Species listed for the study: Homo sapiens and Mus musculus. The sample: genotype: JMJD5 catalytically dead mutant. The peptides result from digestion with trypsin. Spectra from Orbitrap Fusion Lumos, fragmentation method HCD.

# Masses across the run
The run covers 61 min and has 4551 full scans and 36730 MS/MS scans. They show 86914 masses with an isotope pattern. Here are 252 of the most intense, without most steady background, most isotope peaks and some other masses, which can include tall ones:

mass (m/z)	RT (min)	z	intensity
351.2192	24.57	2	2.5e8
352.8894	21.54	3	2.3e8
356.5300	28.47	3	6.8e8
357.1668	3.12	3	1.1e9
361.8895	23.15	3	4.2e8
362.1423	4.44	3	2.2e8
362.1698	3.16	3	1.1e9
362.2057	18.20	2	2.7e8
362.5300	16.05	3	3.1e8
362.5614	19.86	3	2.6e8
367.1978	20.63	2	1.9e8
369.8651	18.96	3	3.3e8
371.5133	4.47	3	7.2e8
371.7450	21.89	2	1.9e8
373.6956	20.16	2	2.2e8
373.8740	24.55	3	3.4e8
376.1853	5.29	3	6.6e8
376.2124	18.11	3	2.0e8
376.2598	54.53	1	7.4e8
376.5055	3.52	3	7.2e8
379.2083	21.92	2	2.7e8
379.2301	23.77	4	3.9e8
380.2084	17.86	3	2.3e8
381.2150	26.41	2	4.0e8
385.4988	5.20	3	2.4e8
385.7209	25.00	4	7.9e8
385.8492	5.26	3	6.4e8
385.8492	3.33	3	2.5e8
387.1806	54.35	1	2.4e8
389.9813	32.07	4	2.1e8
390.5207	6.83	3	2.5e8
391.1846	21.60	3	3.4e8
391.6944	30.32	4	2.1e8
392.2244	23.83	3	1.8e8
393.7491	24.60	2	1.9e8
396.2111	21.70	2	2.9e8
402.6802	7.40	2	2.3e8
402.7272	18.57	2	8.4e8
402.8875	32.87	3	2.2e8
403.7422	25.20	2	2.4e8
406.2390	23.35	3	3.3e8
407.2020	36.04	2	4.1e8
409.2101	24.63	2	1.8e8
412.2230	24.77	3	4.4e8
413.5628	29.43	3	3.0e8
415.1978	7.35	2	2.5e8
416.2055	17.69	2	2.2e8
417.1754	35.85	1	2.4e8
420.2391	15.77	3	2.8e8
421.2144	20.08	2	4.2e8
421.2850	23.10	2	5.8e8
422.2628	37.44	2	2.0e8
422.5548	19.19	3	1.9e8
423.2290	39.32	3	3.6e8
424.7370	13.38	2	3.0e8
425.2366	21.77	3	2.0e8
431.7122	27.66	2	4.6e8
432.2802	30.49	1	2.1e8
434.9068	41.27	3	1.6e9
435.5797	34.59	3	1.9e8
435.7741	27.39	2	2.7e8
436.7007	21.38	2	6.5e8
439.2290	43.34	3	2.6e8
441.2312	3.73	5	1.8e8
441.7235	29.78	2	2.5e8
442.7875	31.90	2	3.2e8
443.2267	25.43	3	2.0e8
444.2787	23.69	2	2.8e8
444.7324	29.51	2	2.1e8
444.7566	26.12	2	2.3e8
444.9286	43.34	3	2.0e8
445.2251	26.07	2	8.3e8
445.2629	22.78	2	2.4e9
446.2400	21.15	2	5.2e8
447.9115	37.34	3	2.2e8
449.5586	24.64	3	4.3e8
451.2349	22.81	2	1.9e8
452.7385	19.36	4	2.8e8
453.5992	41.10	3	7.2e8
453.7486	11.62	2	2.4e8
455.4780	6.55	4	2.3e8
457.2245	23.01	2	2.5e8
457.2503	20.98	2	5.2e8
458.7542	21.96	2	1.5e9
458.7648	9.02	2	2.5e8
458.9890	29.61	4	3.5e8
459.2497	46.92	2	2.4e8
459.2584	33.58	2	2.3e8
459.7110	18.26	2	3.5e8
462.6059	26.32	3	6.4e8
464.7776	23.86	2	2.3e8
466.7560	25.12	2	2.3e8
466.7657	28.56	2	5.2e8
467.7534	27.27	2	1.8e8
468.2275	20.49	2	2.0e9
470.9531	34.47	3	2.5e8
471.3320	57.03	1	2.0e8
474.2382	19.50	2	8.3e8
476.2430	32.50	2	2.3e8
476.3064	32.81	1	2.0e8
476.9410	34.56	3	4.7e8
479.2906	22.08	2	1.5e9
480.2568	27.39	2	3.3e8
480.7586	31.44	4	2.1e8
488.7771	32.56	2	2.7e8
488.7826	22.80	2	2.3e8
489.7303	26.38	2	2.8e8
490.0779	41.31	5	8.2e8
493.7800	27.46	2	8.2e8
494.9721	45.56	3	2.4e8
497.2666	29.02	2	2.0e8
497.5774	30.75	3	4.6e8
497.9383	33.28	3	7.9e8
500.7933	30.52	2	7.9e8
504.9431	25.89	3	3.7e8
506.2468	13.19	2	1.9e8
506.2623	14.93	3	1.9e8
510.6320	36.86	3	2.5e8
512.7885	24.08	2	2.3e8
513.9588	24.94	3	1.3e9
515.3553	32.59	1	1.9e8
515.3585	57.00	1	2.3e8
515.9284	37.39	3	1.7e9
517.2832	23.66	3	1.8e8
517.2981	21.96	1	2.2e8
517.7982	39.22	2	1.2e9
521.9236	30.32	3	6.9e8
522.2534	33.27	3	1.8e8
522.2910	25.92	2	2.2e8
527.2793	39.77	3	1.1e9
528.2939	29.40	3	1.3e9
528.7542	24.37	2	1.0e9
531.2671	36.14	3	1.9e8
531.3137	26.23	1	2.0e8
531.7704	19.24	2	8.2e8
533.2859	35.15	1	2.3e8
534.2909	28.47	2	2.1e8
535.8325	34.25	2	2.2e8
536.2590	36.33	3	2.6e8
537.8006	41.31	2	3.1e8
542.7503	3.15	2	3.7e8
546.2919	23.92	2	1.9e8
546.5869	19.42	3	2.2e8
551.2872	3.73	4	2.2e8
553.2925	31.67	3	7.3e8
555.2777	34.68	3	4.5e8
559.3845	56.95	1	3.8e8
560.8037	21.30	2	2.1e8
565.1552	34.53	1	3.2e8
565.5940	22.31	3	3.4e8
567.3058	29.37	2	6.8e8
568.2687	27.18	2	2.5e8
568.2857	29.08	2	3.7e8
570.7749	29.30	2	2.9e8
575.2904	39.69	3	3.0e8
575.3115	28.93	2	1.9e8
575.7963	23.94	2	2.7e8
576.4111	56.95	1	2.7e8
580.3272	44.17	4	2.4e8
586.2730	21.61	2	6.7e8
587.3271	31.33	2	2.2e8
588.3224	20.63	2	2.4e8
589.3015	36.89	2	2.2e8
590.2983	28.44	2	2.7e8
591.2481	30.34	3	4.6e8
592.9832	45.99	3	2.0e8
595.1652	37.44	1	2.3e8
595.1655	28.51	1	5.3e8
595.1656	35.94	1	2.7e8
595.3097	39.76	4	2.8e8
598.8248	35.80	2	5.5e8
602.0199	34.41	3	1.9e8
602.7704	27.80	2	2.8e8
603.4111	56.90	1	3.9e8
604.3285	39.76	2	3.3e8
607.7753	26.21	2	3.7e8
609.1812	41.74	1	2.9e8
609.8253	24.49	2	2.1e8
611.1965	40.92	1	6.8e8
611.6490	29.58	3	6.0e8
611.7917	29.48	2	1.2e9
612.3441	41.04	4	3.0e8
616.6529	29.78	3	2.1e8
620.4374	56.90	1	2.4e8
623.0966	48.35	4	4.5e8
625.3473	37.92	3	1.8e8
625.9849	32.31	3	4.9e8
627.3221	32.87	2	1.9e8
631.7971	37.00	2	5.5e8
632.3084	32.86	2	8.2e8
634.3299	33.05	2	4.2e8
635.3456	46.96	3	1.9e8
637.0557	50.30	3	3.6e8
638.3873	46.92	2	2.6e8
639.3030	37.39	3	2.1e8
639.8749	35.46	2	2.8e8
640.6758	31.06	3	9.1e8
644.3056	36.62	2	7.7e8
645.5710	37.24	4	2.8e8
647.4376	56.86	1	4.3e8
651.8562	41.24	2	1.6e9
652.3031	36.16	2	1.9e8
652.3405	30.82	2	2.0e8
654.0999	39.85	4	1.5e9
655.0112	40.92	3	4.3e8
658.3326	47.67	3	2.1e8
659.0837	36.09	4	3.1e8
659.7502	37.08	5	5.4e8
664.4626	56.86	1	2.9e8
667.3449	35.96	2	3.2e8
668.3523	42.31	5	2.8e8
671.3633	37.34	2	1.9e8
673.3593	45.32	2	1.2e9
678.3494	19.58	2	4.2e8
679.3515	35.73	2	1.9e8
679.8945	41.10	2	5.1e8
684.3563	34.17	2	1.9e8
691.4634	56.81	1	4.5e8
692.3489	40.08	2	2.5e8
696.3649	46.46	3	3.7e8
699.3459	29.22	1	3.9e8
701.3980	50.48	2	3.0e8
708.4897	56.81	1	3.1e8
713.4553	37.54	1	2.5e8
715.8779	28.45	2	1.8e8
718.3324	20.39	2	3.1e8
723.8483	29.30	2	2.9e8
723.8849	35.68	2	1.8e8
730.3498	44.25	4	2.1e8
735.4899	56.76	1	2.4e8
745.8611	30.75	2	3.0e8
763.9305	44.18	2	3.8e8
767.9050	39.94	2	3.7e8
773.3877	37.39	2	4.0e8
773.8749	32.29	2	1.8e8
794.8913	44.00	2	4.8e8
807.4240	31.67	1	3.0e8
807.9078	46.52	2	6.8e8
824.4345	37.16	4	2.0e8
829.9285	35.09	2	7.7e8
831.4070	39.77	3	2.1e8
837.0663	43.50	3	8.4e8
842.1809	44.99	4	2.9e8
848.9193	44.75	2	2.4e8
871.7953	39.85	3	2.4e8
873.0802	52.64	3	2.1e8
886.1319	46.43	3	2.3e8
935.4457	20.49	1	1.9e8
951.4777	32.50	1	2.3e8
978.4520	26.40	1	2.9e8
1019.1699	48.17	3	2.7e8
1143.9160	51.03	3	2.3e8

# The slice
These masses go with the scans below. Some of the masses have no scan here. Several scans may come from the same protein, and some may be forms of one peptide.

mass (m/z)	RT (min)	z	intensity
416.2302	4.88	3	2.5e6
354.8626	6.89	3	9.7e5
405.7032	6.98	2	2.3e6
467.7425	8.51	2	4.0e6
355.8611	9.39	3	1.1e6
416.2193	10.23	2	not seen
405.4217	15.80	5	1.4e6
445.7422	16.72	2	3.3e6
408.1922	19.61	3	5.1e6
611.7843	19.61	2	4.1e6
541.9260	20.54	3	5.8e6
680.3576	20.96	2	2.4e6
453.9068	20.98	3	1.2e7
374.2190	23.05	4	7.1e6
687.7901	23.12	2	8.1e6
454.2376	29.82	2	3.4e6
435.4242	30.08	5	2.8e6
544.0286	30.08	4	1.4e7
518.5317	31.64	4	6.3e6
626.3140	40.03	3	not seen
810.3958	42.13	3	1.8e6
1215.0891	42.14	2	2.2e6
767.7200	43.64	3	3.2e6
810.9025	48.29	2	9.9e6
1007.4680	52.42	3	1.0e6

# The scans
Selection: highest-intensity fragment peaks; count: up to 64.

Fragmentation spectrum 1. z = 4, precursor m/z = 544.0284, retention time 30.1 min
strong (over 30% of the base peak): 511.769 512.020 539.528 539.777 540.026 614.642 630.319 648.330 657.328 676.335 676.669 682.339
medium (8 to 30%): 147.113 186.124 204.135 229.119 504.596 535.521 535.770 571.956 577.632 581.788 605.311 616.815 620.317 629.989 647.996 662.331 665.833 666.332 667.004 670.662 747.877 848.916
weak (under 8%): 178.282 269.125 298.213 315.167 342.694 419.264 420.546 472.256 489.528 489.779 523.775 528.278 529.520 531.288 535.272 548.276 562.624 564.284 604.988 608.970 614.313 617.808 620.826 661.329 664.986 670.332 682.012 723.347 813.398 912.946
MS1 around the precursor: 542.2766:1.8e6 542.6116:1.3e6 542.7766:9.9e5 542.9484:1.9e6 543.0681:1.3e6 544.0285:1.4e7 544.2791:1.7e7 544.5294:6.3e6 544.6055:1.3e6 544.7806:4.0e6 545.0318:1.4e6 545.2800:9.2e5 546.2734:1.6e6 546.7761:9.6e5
Peak labels: y1 at 147.113, y2-H2O at 186.124, y2 at 204.135, b2-NH3 at 269.125, y3-NH3 at 315.167, b5²⁺ at 342.694, b11³⁺ at 504.596, y16⁴⁺ at 511.769, y16⁴⁺ 13C at 512.020, y9²⁺ at 523.775, b4 at 528.278, y5 at 531.288, prec-H2O⁴⁺ at 539.528, prec-NH3⁴⁺ at 539.777, prec-NH3⁴⁺ 13C at 540.026, b12³⁺ at 548.276, b8²⁺ at 564.284, b13³⁺ at 571.956, b14³⁺ at 614.642, y10²⁺ at 616.815, b9²⁺ at 620.826, y15³⁺ at 629.989, b15³⁺ at 657.328, y6 at 662.331, b16³⁺ at 676.335, b16³⁺ 13C at 676.669, b11-NH3²⁺ at 747.877, b12-NH3²⁺ at 813.398, b13-NH3²⁺ at 848.916, b14-NH3²⁺ at 912.946
Best match: ERIEREQWLRDMAQQGK, probability 99%
Source protein: Claspin (CLSPN, Q9HAW4)

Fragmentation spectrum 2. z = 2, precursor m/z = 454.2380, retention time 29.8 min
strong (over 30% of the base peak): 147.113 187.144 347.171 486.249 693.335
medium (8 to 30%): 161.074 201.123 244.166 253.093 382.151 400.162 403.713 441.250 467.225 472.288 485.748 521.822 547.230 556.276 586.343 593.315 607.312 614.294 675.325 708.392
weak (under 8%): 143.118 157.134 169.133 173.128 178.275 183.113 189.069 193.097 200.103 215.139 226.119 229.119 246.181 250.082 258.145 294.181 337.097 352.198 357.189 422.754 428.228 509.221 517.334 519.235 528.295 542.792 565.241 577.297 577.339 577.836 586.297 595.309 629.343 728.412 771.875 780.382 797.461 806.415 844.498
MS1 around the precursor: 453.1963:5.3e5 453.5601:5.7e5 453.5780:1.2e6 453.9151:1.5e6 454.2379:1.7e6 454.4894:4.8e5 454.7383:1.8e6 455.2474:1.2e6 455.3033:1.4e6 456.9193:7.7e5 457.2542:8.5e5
Peak labels: y1 at 147.113, a2 at 187.144, b2 at 215.139, int(HD) at 253.093, y2 at 294.181, y5²⁺ at 347.171, b3 at 352.198, int(HDF) at 400.162, y6²⁺ at 403.713, y3 at 441.250, b4 at 467.225, int(HDFF) at 547.230, y4 at 556.276, a5 at 586.297, b5 at 614.294, y5-H2O at 675.325, y5 at 693.335, y6 at 806.415
Best match: TIHDFFK, probability 99%
Source protein: Claspin (CLSPN, Q9HAW4)

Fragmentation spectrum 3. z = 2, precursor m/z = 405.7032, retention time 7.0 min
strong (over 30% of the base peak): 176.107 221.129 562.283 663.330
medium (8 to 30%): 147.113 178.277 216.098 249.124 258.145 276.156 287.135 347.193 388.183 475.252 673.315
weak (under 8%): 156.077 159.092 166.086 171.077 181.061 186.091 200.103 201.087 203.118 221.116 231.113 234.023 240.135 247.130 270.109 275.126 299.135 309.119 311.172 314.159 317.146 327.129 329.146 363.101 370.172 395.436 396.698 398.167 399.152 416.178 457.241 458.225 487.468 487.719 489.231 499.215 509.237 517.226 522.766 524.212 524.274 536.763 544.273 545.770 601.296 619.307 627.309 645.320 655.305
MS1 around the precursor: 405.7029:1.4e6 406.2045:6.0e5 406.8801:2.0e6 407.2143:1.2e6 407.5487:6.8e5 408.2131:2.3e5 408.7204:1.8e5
Peak labels: y1 at 147.113, int(QA) at 200.103, int(AE) at 201.087, int(SQ) at 216.098, a2 at 221.129, b2-H2O at 231.113, b2 at 249.124, y2-H2O at 258.145, y2 at 276.156, int(SQA) at 287.135, int(TSQ-H2O) at 299.135, int(TSQ) at 317.146, int(QAE) at 329.146, y3 at 347.193, int(TSQA) at 388.183, prec-H2O²⁺ at 396.698, int(SQAE) at 416.178, y4-H2O at 457.241, y4-NH3 at 458.225, y4 at 475.252, y5-H2O at 544.273, y5 at 562.283, y6-H2O at 645.320, y6 at 663.330
Best match: FTSQAEK, probability 99%
Source protein: Claspin (CLSPN, Q9HAW4)

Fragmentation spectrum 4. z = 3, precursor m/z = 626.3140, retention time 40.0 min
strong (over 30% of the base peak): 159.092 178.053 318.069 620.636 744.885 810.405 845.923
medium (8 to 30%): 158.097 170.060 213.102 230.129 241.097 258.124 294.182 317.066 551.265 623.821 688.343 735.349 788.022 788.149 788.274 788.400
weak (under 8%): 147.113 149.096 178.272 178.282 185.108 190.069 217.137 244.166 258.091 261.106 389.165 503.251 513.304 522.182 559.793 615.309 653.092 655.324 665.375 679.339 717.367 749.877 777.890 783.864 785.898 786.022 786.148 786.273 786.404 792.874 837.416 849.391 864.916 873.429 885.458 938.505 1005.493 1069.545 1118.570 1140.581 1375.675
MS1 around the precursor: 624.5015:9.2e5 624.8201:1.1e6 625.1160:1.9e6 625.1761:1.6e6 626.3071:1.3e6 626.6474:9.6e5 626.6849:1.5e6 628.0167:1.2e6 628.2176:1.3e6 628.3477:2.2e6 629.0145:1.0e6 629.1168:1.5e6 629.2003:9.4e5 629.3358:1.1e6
Peak labels: y1 at 147.113, Imm-W at 159.092, a2 at 230.129, int(PC(cam)) at 258.091, b2 at 258.124, y2 at 294.182, b3 at 389.165, y8²⁺ at 503.251, y4 at 551.265, y9²⁺ at 559.793, y10-NH3²⁺ at 615.309, prec-NH3³⁺ at 620.636, y10²⁺ at 623.821, b11-NH3²⁺ at 655.324, y11-H2O²⁺ at 679.339, y11²⁺ at 688.343, y6 at 735.349, y12²⁺ at 744.885, b13-NH3²⁺ at 783.864, y13²⁺ at 810.405, y14-NH3²⁺ at 837.416, y14²⁺ at 845.923, y7 at 849.391, y8 at 1005.493, y9 at 1118.570, y11 at 1375.675
Best match: WAMLEQIRNPSPC(cam)FK, probability 99%
Source protein: Dual E2 ubiquitin-conjugating enzyme/E3 ubiquitin-protein ligase BIRC6 (BIRC6, Q9NR09)

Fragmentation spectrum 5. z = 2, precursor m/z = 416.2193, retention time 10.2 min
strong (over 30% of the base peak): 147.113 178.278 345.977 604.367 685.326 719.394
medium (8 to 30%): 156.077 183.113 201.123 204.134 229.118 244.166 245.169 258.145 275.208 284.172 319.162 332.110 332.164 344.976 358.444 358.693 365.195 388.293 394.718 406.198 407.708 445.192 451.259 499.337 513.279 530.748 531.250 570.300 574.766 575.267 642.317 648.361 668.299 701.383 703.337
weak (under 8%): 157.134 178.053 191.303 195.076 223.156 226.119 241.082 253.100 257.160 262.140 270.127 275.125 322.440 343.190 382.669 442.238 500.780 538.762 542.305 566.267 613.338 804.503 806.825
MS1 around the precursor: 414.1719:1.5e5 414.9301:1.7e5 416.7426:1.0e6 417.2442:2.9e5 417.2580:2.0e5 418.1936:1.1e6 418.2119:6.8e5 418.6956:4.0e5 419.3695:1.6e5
Peak labels: y1 at 147.113, y2 at 262.140, y3 at 319.162, prec-NH3²⁺ at 407.708, b3 at 442.238, b4 at 513.279, a5 at 542.305, b5 at 570.300, b6-NH3 at 668.299, b6 at 685.326
Best match: (carb)-ERLAGDK, probability 25%
Source protein: Serine hydroxymethyltransferase, cytosolic (SHMT1, P34896), if the peptide is right

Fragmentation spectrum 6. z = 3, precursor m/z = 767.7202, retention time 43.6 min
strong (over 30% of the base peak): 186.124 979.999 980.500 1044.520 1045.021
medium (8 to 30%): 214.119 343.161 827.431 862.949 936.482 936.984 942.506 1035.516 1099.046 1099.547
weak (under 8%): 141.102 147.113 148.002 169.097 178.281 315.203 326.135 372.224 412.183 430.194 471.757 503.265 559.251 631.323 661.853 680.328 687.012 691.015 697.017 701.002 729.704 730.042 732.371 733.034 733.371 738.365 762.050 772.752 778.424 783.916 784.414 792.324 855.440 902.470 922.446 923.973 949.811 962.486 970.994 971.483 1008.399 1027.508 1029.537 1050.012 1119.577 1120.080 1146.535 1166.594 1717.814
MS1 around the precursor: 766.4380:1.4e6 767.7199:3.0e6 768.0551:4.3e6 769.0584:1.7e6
Peak labels: int(PA-CO) at 141.102, y1 at 147.113, int(PA) at 169.097, a2 at 186.124, b2 at 214.119, y3 at 315.203, b3-NH3 at 326.135, b3 at 343.161, y4 at 372.224, b4-H2O at 412.183, b4 at 430.194, y9²⁺ at 471.757, y5 at 503.265, b5-H2O at 559.251, y6 at 631.323, y12²⁺ at 661.853, b12²⁺ at 680.328, y20³⁺ at 729.704, y20³⁺ 13C at 730.042, y7 at 732.371, prec-NH3³⁺ at 762.050, y14²⁺ at 783.916, y14²⁺ 13C at 784.414, y15²⁺ at 827.431, y16²⁺ at 862.949, y17²⁺ at 936.482, y17²⁺ 13C at 936.984, y9 at 942.506, y18-H2O²⁺ at 970.994, y18-NH3²⁺ at 971.483, y18²⁺ at 979.999, y18²⁺ 13C at 980.500, y10 at 1029.537, y19-H2O²⁺ at 1035.516, y19²⁺ at 1044.520, y19²⁺ 13C at 1045.021, y11 at 1166.594
Best match: NVESFASMLRHSPLTQMGPAK, probability 99%
Source protein: Small ribosomal subunit protein bS1m (MRPS28, Q9Y2Q9)

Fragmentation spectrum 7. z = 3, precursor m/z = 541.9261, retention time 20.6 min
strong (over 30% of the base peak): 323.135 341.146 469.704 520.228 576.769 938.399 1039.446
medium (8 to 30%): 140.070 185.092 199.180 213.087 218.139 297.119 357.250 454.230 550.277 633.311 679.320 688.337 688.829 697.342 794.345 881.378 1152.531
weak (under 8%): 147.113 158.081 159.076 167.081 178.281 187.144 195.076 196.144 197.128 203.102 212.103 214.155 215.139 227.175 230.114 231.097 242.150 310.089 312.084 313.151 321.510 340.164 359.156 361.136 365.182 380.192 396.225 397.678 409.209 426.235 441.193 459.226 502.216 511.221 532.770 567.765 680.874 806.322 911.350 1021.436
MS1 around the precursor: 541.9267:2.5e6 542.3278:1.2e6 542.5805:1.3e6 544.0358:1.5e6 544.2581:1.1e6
Peak labels: y1 at 147.113, int(TG) at 159.076, int(IT-CO) at 187.144, int(IT-H2O) at 197.128, int(II-CO) at 199.180, a2 at 203.102, int(TQ-H2O) at 212.103, b2-H2O at 213.087, int(QI-CO) at 214.155, int(IT) at 215.139, int(II) at 227.175, int(TQ) at 230.114, b2 at 231.097, int(QI) at 242.150, y5²⁺ at 340.164, b3-H2O at 341.146, b3 at 359.156, int(TGSD) at 361.136, y6²⁺ at 397.678, y7²⁺ at 441.193, b4-H2O at 454.230, y8²⁺ at 469.704, y9-H2O²⁺ at 511.221, y9²⁺ at 520.228, y4 at 550.277, y10-H2O²⁺ at 567.765, y10²⁺ at 576.769, y11²⁺ at 633.311, y5 at 679.320, y12-H2O²⁺ at 688.337, y12-NH3²⁺ at 688.829, y12²⁺ at 697.342, y6 at 794.345, y7 at 881.378, y8 at 938.399, y9-H2O at 1021.436, y9 at 1039.446, y10 at 1152.531
Best match: ETQIITGSDESC(cam)RK, probability 99%
Source protein: Claspin (CLSPN, Q9HAW4)

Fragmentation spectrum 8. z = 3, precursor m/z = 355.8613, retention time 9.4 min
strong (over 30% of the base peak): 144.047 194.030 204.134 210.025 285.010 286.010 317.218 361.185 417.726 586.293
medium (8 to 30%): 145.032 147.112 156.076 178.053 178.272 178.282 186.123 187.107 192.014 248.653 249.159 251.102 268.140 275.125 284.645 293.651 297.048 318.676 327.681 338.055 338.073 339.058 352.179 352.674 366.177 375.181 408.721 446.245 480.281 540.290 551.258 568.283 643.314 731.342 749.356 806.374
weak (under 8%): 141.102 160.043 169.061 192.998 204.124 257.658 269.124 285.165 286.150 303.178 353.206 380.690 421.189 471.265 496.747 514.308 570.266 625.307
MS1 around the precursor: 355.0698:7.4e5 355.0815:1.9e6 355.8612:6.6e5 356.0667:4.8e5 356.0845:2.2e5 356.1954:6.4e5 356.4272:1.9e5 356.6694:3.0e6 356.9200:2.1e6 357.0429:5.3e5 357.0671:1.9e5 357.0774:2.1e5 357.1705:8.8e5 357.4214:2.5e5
Peak labels: y1 at 147.112, y2-H2O at 186.123, y2-NH3 at 187.107, y2 at 204.134, b2-H2O at 268.140, b2-NH3 at 269.124, b5-H2O²⁺ at 284.645, b2 at 286.150, b5²⁺ at 293.651, y3 at 317.218, b6-H2O²⁺ at 366.177, b6²⁺ at 375.181, b4 at 471.265, y4 at 480.281, b5-H2O at 568.283, b5 at 586.293, b6-H2O at 731.342, b6 at 749.356
Best match: ERKGDYLGK, probability 99%
Source protein: CTP synthase 1 (CTPS1, P17812)

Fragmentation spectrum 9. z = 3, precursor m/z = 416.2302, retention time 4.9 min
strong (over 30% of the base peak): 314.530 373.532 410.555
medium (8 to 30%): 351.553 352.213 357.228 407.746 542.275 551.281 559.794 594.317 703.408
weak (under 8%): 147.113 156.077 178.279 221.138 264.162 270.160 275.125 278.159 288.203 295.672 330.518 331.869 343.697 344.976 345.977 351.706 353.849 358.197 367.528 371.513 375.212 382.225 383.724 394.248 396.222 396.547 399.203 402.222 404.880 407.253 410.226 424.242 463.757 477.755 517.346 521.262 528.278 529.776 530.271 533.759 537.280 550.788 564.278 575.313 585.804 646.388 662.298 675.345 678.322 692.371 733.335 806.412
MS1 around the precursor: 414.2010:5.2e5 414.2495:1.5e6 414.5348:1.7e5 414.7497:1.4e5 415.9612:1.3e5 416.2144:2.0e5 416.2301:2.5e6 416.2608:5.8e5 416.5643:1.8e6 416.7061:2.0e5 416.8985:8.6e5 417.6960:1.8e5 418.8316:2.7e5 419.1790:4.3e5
Peak labels: y1 at 147.113, b3²⁺ at 221.138, b4²⁺ at 278.159, b6-NH3²⁺ at 396.222, prec-H2O³⁺ at 410.226, prec-NH3³⁺ at 410.555, b3-NH3 at 424.242, b7-NH3²⁺ at 477.755, y8-NH3²⁺ at 537.280, b8-NH3²⁺ at 542.275, b8²⁺ at 550.788, y5-NH3 at 675.345, y5 at 692.371, y6 at 806.412
Best match: RQRNPRYEK, probability 90%
Source protein: Pre-mRNA-processing factor 6 (PRPF6, O94906)

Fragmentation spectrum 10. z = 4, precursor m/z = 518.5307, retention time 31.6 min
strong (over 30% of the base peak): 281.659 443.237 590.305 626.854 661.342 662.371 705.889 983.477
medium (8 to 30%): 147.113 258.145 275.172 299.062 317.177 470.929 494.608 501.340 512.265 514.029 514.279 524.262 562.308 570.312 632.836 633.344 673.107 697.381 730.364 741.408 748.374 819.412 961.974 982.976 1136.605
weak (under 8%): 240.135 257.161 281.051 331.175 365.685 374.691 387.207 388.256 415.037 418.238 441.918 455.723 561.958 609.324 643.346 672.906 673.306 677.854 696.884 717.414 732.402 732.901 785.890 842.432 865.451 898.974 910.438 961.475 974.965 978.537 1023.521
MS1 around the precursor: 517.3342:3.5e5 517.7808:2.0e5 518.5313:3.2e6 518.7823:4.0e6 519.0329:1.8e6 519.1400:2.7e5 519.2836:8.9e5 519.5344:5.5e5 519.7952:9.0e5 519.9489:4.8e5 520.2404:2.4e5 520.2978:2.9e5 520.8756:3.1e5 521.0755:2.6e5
Peak labels: y1 at 147.113, y2-H2O at 257.161, y2-NH3 at 258.145, y2 at 275.172, b7²⁺ at 331.175, b8-H2O²⁺ at 365.685, b8²⁺ at 374.691, y3 at 388.256, y10³⁺ at 418.238, y11³⁺ at 441.918, b5 at 443.237, y12³⁺ at 470.929, y13³⁺ at 494.608, y4 at 501.340, prec-H2O⁴⁺ at 514.029, prec-NH3⁴⁺ at 514.279, b15³⁺ at 524.262, b16³⁺ at 561.958, a6 at 562.308, y9²⁺ at 570.312, b6 at 590.305, b12²⁺ at 609.324, y10²⁺ at 626.854, a7 at 633.344, b7 at 661.342, y11²⁺ at 662.371, b13²⁺ at 677.854, y12-H2O²⁺ at 696.884, y12-NH3²⁺ at 697.381, y12²⁺ at 705.889, y6 at 717.414, b8-H2O at 730.364, y13-H2O²⁺ at 732.402, y13-NH3²⁺ at 732.901, y13²⁺ at 741.408, b8 at 748.374, b15²⁺ at 785.890, b9 at 819.412, b16²⁺ at 842.432, b17²⁺ at 898.974
Best match: TRAGGFASALERHSELLQK, probability 99%
Source protein: Small ribosomal subunit protein bS1m (MRPS28, Q9Y2Q9)

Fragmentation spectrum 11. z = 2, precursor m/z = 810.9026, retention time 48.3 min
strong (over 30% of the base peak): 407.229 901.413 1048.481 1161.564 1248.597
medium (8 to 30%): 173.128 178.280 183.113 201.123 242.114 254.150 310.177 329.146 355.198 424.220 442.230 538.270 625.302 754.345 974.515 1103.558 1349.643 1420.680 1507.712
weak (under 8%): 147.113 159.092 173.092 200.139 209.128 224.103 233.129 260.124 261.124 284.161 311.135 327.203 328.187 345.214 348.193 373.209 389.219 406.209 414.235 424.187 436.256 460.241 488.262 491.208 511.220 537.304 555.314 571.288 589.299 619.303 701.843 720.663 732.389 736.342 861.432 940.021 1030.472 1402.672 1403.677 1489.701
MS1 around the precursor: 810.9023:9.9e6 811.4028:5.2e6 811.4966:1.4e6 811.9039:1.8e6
Peak labels: y1 at 147.113, int(AT) at 173.092, a2 at 173.128, b2-H2O at 183.113, b2 at 201.123, int(PY-CO) at 233.129, int(SAT-H2O) at 242.114, b3-H2O at 254.150, int(SAT) at 260.124, int(PY) at 261.124, y2 at 310.177, a4 at 345.214, int(SIF) at 348.193, b4-H2O at 355.198, b4 at 373.209, y3-H2O at 389.219, y3 at 407.229, int(FFE) at 424.187, b5-H2O at 442.230, b5 at 460.241, int(FFES) at 511.220, y4 at 538.270, b6-H2O at 555.314, y5 at 625.302, y12-H2O²⁺ at 701.843, y6 at 754.345, y7 at 901.413, y8-H2O at 1030.472, y8 at 1048.481, y9 at 1161.564, y10 at 1248.597, y11 at 1349.643, y12-H2O at 1402.672, y12 at 1420.680, y13-H2O at 1489.701, y13 at 1507.712
Best match: ISATSIFFESMPYK, probability 99%
Source protein: Serine hydroxymethyltransferase, cytosolic (SHMT1, P34896) (or a close relative)

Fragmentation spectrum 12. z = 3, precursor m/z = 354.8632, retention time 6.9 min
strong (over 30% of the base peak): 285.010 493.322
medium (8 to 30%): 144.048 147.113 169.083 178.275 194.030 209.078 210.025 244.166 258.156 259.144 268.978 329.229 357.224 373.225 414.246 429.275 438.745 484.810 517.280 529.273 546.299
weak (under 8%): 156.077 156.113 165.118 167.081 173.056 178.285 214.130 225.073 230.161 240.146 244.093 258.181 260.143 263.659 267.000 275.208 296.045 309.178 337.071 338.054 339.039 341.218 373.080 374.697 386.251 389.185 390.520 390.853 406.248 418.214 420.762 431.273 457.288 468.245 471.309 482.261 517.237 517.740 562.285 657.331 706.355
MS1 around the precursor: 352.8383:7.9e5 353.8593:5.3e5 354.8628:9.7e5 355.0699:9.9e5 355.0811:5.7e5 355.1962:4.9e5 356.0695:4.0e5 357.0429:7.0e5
Peak labels: y1 at 147.113, a2 at 230.161, b2-H2O at 240.146, b2 at 258.156, y2-NH3 at 258.181, y4-NH3²⁺ at 259.144, y2 at 275.208, a3 at 329.229, b3 at 357.224, a4 at 386.251, y3 at 406.248, b4 at 414.246, y4-NH3 at 517.280, b5 at 529.273, b6 at 657.331, y6 at 706.355
Best match: RTVGDQMKK, probability 99%
Source protein: Pre-mRNA-processing factor 6 (PRPF6, O94906)

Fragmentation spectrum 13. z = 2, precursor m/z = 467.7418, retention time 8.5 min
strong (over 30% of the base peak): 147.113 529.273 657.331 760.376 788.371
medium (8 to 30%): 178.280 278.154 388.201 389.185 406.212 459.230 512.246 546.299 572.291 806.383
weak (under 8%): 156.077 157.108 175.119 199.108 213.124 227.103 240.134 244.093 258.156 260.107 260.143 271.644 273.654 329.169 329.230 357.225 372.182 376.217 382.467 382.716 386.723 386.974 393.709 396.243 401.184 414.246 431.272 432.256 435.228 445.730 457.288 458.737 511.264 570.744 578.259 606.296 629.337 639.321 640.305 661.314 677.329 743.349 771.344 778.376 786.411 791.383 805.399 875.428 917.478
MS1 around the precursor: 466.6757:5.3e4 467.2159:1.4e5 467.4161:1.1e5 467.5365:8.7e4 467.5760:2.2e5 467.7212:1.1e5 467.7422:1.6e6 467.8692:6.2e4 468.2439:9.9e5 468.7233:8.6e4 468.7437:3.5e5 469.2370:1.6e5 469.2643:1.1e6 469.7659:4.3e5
Compared with scan 12, the neutral mass is about 128.10 Da lighter. Shared peaks include that scan's b2, b3, b4, b5, b6 and y1. Shifted by that mass: that scan's y3 to 278.154 (y2 here), y6 to 578.259 (y5 here).
Peak labels: y1 at 147.113, int(DQ) at 244.093, b2 at 258.156, int(QM) at 260.107, y2-H2O at 260.143, y2 at 278.154, b6²⁺ at 329.169, a3 at 329.230, b3 at 357.225, y3-H2O at 388.201, y3-NH3 at 389.185, y3 at 406.212, b4 at 414.246, prec-H2O²⁺ at 458.737, prec-NH3²⁺ at 459.230, b5-H2O at 511.264, b5-NH3 at 512.246, b5 at 529.273, y5 at 578.259, a6 at 629.337, b6-H2O at 639.321, b6-NH3 at 640.305, b6 at 657.331, y6 at 677.329, a7 at 760.376, b7-NH3 at 771.344, y7 at 778.376, b7 at 788.371
Best match: RTVGDQMK, probability 99%
Source protein: Pre-mRNA-processing factor 6 (PRPF6, O94906)

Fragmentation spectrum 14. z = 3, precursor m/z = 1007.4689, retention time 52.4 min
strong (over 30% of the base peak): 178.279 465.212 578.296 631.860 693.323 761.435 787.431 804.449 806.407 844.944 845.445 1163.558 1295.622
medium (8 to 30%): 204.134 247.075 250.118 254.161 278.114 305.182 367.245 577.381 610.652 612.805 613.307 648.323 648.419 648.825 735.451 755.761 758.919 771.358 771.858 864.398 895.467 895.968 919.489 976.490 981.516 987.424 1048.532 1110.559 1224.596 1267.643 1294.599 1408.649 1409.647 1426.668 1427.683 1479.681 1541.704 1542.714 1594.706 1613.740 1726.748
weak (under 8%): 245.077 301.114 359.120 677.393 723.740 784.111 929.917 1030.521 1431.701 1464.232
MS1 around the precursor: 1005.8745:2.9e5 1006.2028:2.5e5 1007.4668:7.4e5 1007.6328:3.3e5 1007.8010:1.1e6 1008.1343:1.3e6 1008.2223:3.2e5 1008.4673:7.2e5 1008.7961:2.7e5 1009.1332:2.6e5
Peak labels: y2 at 204.134, int(DE) at 245.077, int(MD) at 247.075, b2 at 254.161, int(DAN) at 301.114, y3 at 305.182, int(DEN) at 359.120, b3 at 367.245, y4 at 465.212, b5 at 577.381, y5 at 578.296, b11²⁺ at 612.805, b11²⁺ 13C at 613.307, b12²⁺ at 648.323, b6 at 648.419, b12²⁺ 13C at 648.825, y6 at 693.323, b7 at 735.451, b14²⁺ at 771.358, b14²⁺ 13C at 771.858, y7 at 806.407, y8 at 919.489, b9 at 981.516, y9-H2O at 1030.521, y9 at 1048.532, b10 at 1110.559, y10 at 1163.558, b11 at 1224.596, y11 at 1294.599, y12 at 1408.649, b13-NH3 at 1409.647, b13 at 1426.668, b13 13C at 1427.683, y13 at 1479.681, b14 at 1541.704, b14 13C at 1542.714, y14 at 1594.706
Best match: PRLPLASMDENAMDANMDELLDLC(cam)TGK, probability 99%
Source protein: Claspin (CLSPN, Q9HAW4)

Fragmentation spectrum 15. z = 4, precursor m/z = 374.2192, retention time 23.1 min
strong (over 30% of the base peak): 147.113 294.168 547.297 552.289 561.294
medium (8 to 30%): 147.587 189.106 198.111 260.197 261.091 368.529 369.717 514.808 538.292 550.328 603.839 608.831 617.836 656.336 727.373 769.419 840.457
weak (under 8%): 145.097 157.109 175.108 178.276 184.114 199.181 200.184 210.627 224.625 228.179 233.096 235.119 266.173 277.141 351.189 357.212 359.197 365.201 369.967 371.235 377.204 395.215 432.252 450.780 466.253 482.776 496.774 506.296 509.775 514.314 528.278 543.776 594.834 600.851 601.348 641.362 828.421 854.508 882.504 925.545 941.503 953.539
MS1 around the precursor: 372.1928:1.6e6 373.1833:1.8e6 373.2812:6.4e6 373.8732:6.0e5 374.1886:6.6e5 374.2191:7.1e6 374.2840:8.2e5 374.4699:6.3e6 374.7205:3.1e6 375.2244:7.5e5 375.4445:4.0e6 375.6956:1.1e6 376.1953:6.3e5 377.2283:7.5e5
Peak labels: y1 at 147.113, b2²⁺ at 147.587, b3-H2O²⁺ at 189.106, b3²⁺ at 198.111, b4-H2O²⁺ at 224.625, y2 at 260.197, a2 at 266.173, b2-NH3 at 277.141, b2 at 294.168, prec-H2O⁴⁺ at 369.717, prec-NH3⁴⁺ at 369.967, b3-H2O at 377.204, b3 at 395.215, b7²⁺ at 432.252, y7²⁺ at 450.780, b4 at 466.253, b8²⁺ at 496.774, y8-NH3²⁺ at 506.296, y8²⁺ at 514.808, int(LREE) at 528.278, y9²⁺ at 550.328, b9-H2O²⁺ at 552.289, b9²⁺ at 561.294, y10²⁺ at 600.851, y10²⁺ 13C at 601.348, b10-H2O²⁺ at 608.831, b10²⁺ at 617.836
Best match: RHTAQLREELLK, probability 99%
Source protein: Dual E2 ubiquitin-conjugating enzyme/E3 ubiquitin-protein ligase BIRC6 (BIRC6, Q9NR09)

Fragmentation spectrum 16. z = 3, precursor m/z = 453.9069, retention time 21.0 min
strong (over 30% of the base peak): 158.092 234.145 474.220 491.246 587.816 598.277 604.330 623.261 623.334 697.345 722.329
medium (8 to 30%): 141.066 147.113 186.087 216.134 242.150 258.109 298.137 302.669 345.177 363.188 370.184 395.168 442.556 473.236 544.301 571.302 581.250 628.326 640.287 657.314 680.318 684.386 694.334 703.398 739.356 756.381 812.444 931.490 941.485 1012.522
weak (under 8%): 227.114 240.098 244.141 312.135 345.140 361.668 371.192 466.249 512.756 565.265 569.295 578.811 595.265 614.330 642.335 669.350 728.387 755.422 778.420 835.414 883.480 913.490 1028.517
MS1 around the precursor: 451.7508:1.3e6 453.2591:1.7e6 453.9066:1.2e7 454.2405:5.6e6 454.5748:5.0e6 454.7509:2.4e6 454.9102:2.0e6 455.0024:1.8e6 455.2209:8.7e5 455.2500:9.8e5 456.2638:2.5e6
Peak labels: y1 at 147.113, a2 at 158.092, b2 at 186.087, y2-H2O at 216.134, y2 at 234.145, int(QE-H2O) at 240.098, int(IQ) at 242.150, int(SR) at 244.141, int(QE) at 258.109, y5²⁺ at 302.669, int(QES) at 345.140, y3-H2O at 345.177, y3 at 363.188, b7-NH3²⁺ at 370.184, int(IQE) at 371.192, y8²⁺ at 466.249, y4-H2O at 473.236, y4-NH3 at 474.220, y4 at 491.246, y9²⁺ at 544.301, y10-H2O²⁺ at 578.811, y10²⁺ at 587.816, y5 at 604.330, y11-H2O²⁺ at 614.330, y11²⁺ at 623.334, b6-NH3 at 640.287, b6 at 657.314, y6 at 703.398, a7 at 728.387, b7-NH3 at 739.356, b7 at 756.381, y8-H2O at 913.490, y8 at 931.490
Best match: NASRPMVIQESK, probability 99%
Source protein: Claspin (CLSPN, Q9HAW4)

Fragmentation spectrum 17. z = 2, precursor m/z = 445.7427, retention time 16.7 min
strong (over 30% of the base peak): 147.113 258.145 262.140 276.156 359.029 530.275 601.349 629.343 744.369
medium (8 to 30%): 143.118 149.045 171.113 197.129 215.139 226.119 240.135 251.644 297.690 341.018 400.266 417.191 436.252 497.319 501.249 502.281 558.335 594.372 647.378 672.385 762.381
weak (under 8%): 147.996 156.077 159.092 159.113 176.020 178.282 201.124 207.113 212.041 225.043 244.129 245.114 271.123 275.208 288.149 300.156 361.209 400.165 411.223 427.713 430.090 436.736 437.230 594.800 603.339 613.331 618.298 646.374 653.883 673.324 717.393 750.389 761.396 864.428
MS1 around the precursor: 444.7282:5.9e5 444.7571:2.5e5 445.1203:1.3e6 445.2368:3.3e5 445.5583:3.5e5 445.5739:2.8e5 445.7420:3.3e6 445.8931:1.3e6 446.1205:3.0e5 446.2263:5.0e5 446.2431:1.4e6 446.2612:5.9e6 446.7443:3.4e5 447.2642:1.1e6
Peak labels: y1 at 147.113, y2-H2O at 244.129, y2-NH3 at 245.114, y2 at 262.140, b2-NH3 at 271.123, b2 at 288.149, y3 at 361.209, b3-NH3 at 400.165, b3 at 417.191, prec-H2O²⁺ at 436.736, prec-NH3²⁺ at 437.230, a4 at 502.281, b4 at 530.275, a5 at 601.349, y5 at 603.339, b5 at 629.343, b6 at 744.369
Best match: MREIVDK, probability 95%
Source protein: WASH complex subunit 5 (WASHC5, Q12768)

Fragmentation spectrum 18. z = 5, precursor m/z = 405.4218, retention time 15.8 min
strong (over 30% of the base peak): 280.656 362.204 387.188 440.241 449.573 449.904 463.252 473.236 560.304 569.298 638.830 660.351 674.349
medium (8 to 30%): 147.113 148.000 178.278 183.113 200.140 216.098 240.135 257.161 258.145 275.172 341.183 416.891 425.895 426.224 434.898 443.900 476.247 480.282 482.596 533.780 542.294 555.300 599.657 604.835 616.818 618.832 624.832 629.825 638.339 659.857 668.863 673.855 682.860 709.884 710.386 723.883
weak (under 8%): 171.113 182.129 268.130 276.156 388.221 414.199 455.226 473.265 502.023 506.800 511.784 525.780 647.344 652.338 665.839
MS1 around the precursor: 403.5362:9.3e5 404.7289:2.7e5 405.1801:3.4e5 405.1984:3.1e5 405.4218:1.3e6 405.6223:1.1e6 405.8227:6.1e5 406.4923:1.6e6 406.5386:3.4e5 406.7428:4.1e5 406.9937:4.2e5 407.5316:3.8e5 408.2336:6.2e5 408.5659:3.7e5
Peak labels: y1 at 147.113, a2 at 200.140, int(GGT) at 216.098, y2-H2O at 257.161, y2-NH3 at 258.145, y2 at 275.172, y5²⁺ at 280.656, y3 at 362.204, int(PTSQ) at 414.199, y4 at 463.252, y5-H2O at 542.294, y5 at 560.304, b12-H2O²⁺ at 638.339, b12-NH3²⁺ at 638.830, b12²⁺ at 647.344, b13-H2O²⁺ at 673.855, b13-NH3²⁺ at 674.349, b13²⁺ at 682.860, b14-NH3²⁺ at 723.883
Best match: QVSVHRSQRGGTAVPTSQK, probability 90%
Source protein: Mitochondrial import inner membrane translocase subunit Tim21 (TIMM21, Q9BVV7)

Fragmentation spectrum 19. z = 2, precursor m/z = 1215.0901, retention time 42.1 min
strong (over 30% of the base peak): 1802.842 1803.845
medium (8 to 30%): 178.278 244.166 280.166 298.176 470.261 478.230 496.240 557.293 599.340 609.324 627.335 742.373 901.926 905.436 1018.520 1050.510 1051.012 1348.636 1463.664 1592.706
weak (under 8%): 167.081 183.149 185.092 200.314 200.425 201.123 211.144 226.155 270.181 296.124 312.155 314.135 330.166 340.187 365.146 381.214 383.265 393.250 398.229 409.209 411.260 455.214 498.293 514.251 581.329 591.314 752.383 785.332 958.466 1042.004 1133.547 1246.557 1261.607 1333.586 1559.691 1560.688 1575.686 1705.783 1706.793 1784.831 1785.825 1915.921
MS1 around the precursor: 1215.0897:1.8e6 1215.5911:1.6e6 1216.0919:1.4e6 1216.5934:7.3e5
Peak labels: int(PS-H2O) at 167.081, int(LP-CO) at 183.149, int(PS) at 185.092, b2 at 201.123, int(LP) at 211.144, y2-H2O at 226.155, y2 at 244.166, int(PSL-H2O) at 280.166, int(SEP-H2O) at 296.124, int(PSL) at 298.176, b3-H2O at 312.155, int(SEP) at 314.135, b3 at 330.166, int(PIE) at 340.187, b4-H2O at 409.209, int(SLPI) at 411.260, int(PIED) at 455.214, y4 at 470.261, b5-H2O at 496.240, b5 at 514.251, y5 at 557.293, a6 at 599.340, b6-H2O at 609.324, b6 at 627.335, y7 at 742.373, y16²⁺ at 901.926, y8 at 905.436, y17²⁺ at 958.466, y9 at 1018.520, y19-NH3²⁺ at 1042.004, y19²⁺ at 1050.510, y19²⁺ 13C at 1051.012, y10 at 1133.547, y11 at 1261.607, y12 at 1348.636, y13 at 1463.664, y14-NH3 at 1575.686, y14 at 1592.706, y15 at 1705.783, y15 13C at 1706.793, b16-NH3 at 1784.831, y16-NH3 at 1785.825, y16 at 1802.842, y16 13C at 1803.845, y17 at 1915.921
Best match: LSEPSLPIEDSQDLYNASPEPK, probability 99%
Source protein: Claspin (CLSPN, Q9HAW4)

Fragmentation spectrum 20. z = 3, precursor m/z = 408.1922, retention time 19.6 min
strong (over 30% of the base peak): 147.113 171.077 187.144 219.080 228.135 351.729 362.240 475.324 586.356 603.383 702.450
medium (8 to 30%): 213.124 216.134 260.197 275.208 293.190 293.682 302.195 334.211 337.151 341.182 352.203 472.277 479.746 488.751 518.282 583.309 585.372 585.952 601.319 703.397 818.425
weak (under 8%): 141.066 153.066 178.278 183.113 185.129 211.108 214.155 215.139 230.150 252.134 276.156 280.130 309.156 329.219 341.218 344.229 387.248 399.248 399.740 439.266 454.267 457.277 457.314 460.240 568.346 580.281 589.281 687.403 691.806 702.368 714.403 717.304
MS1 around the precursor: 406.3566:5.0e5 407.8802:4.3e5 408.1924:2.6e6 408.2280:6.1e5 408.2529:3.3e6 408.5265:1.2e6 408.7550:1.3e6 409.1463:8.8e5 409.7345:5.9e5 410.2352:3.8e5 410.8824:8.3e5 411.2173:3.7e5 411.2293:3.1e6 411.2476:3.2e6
Peak labels: y1 at 147.113, a2 at 219.080, y2 at 260.197, y6²⁺ at 352.203, y8²⁺ at 460.240, y9-H2O²⁺ at 479.746, y9²⁺ at 488.751, y4 at 518.282, y6 at 703.397, y7 at 818.425
Best match: DMGTDGKEELK, probability 90%
Source protein: Claspin (CLSPN, Q9HAW4)

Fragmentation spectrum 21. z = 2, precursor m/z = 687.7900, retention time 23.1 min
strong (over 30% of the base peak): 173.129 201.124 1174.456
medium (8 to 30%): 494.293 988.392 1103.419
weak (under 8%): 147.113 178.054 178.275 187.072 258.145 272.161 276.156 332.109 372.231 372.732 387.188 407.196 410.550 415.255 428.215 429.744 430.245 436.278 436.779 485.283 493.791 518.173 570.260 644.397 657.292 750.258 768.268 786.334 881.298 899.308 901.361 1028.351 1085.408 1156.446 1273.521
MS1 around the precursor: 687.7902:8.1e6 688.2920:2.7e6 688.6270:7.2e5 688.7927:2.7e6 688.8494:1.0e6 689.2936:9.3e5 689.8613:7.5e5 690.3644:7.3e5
Peak labels: y1 at 147.113, a2 at 173.129, int(AD) at 187.072, b2 at 201.124, y2-H2O at 258.145, b3 at 272.161, y2 at 276.156, int(SDE) at 332.109, b4 at 387.188, y3 at 407.196, y4 at 570.260, y5 at 657.292, y6 at 786.334, y7 at 901.361, y8 at 988.392, y9-H2O at 1085.408, y9 at 1103.419, y10-H2O at 1156.446, y10 at 1174.456, y11 at 1273.521
Best match: TVADSDESYMEK, probability 99%
Source protein: Claspin (CLSPN, Q9HAW4)

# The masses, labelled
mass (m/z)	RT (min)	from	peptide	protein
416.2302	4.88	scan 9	RQRNPRYEK	PRPF6
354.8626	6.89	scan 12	RTVGDQMKK	PRPF6
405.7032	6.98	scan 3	FTSQAEK	CLSPN
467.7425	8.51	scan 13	RTVGDQMK	PRPF6
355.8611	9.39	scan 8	ERKGDYLGK	CTPS1
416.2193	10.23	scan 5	(carb)-ERLAGDK (only a guess)	SHMT1, if the peptide is right
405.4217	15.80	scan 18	QVSVHRSQRGGTAVPTSQK	TIMM21
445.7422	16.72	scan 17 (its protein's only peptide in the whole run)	MREIVDK	WASHC5 (rests on one peptide)
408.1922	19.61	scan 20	DMGTDGKEELK	CLSPN
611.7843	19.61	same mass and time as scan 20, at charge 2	DMGTDGKEELK	CLSPN
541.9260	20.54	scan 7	ETQIITGSDESC(cam)RK	CLSPN
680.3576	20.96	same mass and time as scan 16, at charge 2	NASRPMVIQESK	CLSPN
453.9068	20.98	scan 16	NASRPMVIQESK	CLSPN
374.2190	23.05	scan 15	RHTAQLREELLK	BIRC6
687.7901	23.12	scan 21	TVADSDESYMEK	CLSPN
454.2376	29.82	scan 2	TIHDFFK	CLSPN
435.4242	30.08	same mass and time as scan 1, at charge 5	ERIEREQWLRDMAQQGK	CLSPN
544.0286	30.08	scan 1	ERIEREQWLRDMAQQGK	CLSPN
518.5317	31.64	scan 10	TRAGGFASALERHSELLQK	MRPS28
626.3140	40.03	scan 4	WAMLEQIRNPSPC(cam)FK	BIRC6
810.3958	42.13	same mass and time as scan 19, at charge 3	LSEPSLPIEDSQDLYNASPEPK	CLSPN
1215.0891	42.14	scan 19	LSEPSLPIEDSQDLYNASPEPK	CLSPN
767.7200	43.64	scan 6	NVESFASMLRHSPLTQMGPAK	MRPS28
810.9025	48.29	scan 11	ISATSIFFESMPYK	SHMT1 (or a close relative)
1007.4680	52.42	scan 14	PRLPLASMDENAMDANMDELLDLC(cam)TGK	CLSPN

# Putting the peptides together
- Scans 1, 2, 3, 7, 14, 16, 19, 20 and 21: 9 peptides of Claspin (CLSPN, Q9HAW4). These scans cover residues 106-117, 313-319, 386-399, 559-569, 829-850, 892-925, 1175-1191 and 1221-1232 of its 1339 residues.
- Scans 4 and 15: 2 peptides of Dual E2 ubiquitin-conjugating enzyme/E3 ubiquitin-protein ligase BIRC6 (BIRC6, Q9NR09). These scans cover residues 4738-4752 and 4799-4810 of its 4857 residues.
- Scans 6 and 10: 2 peptides of Small ribosomal subunit protein bS1m (MRPS28, Q9Y2Q9). These scans cover residues 47-65 and 76-96 of its 187 residues.
- Scans 9, 12 and 13: 3 peptides of Pre-mRNA-processing factor 6 (PRPF6, O94906). These scans cover residues 54-62 and 170-178 of its 941 residues.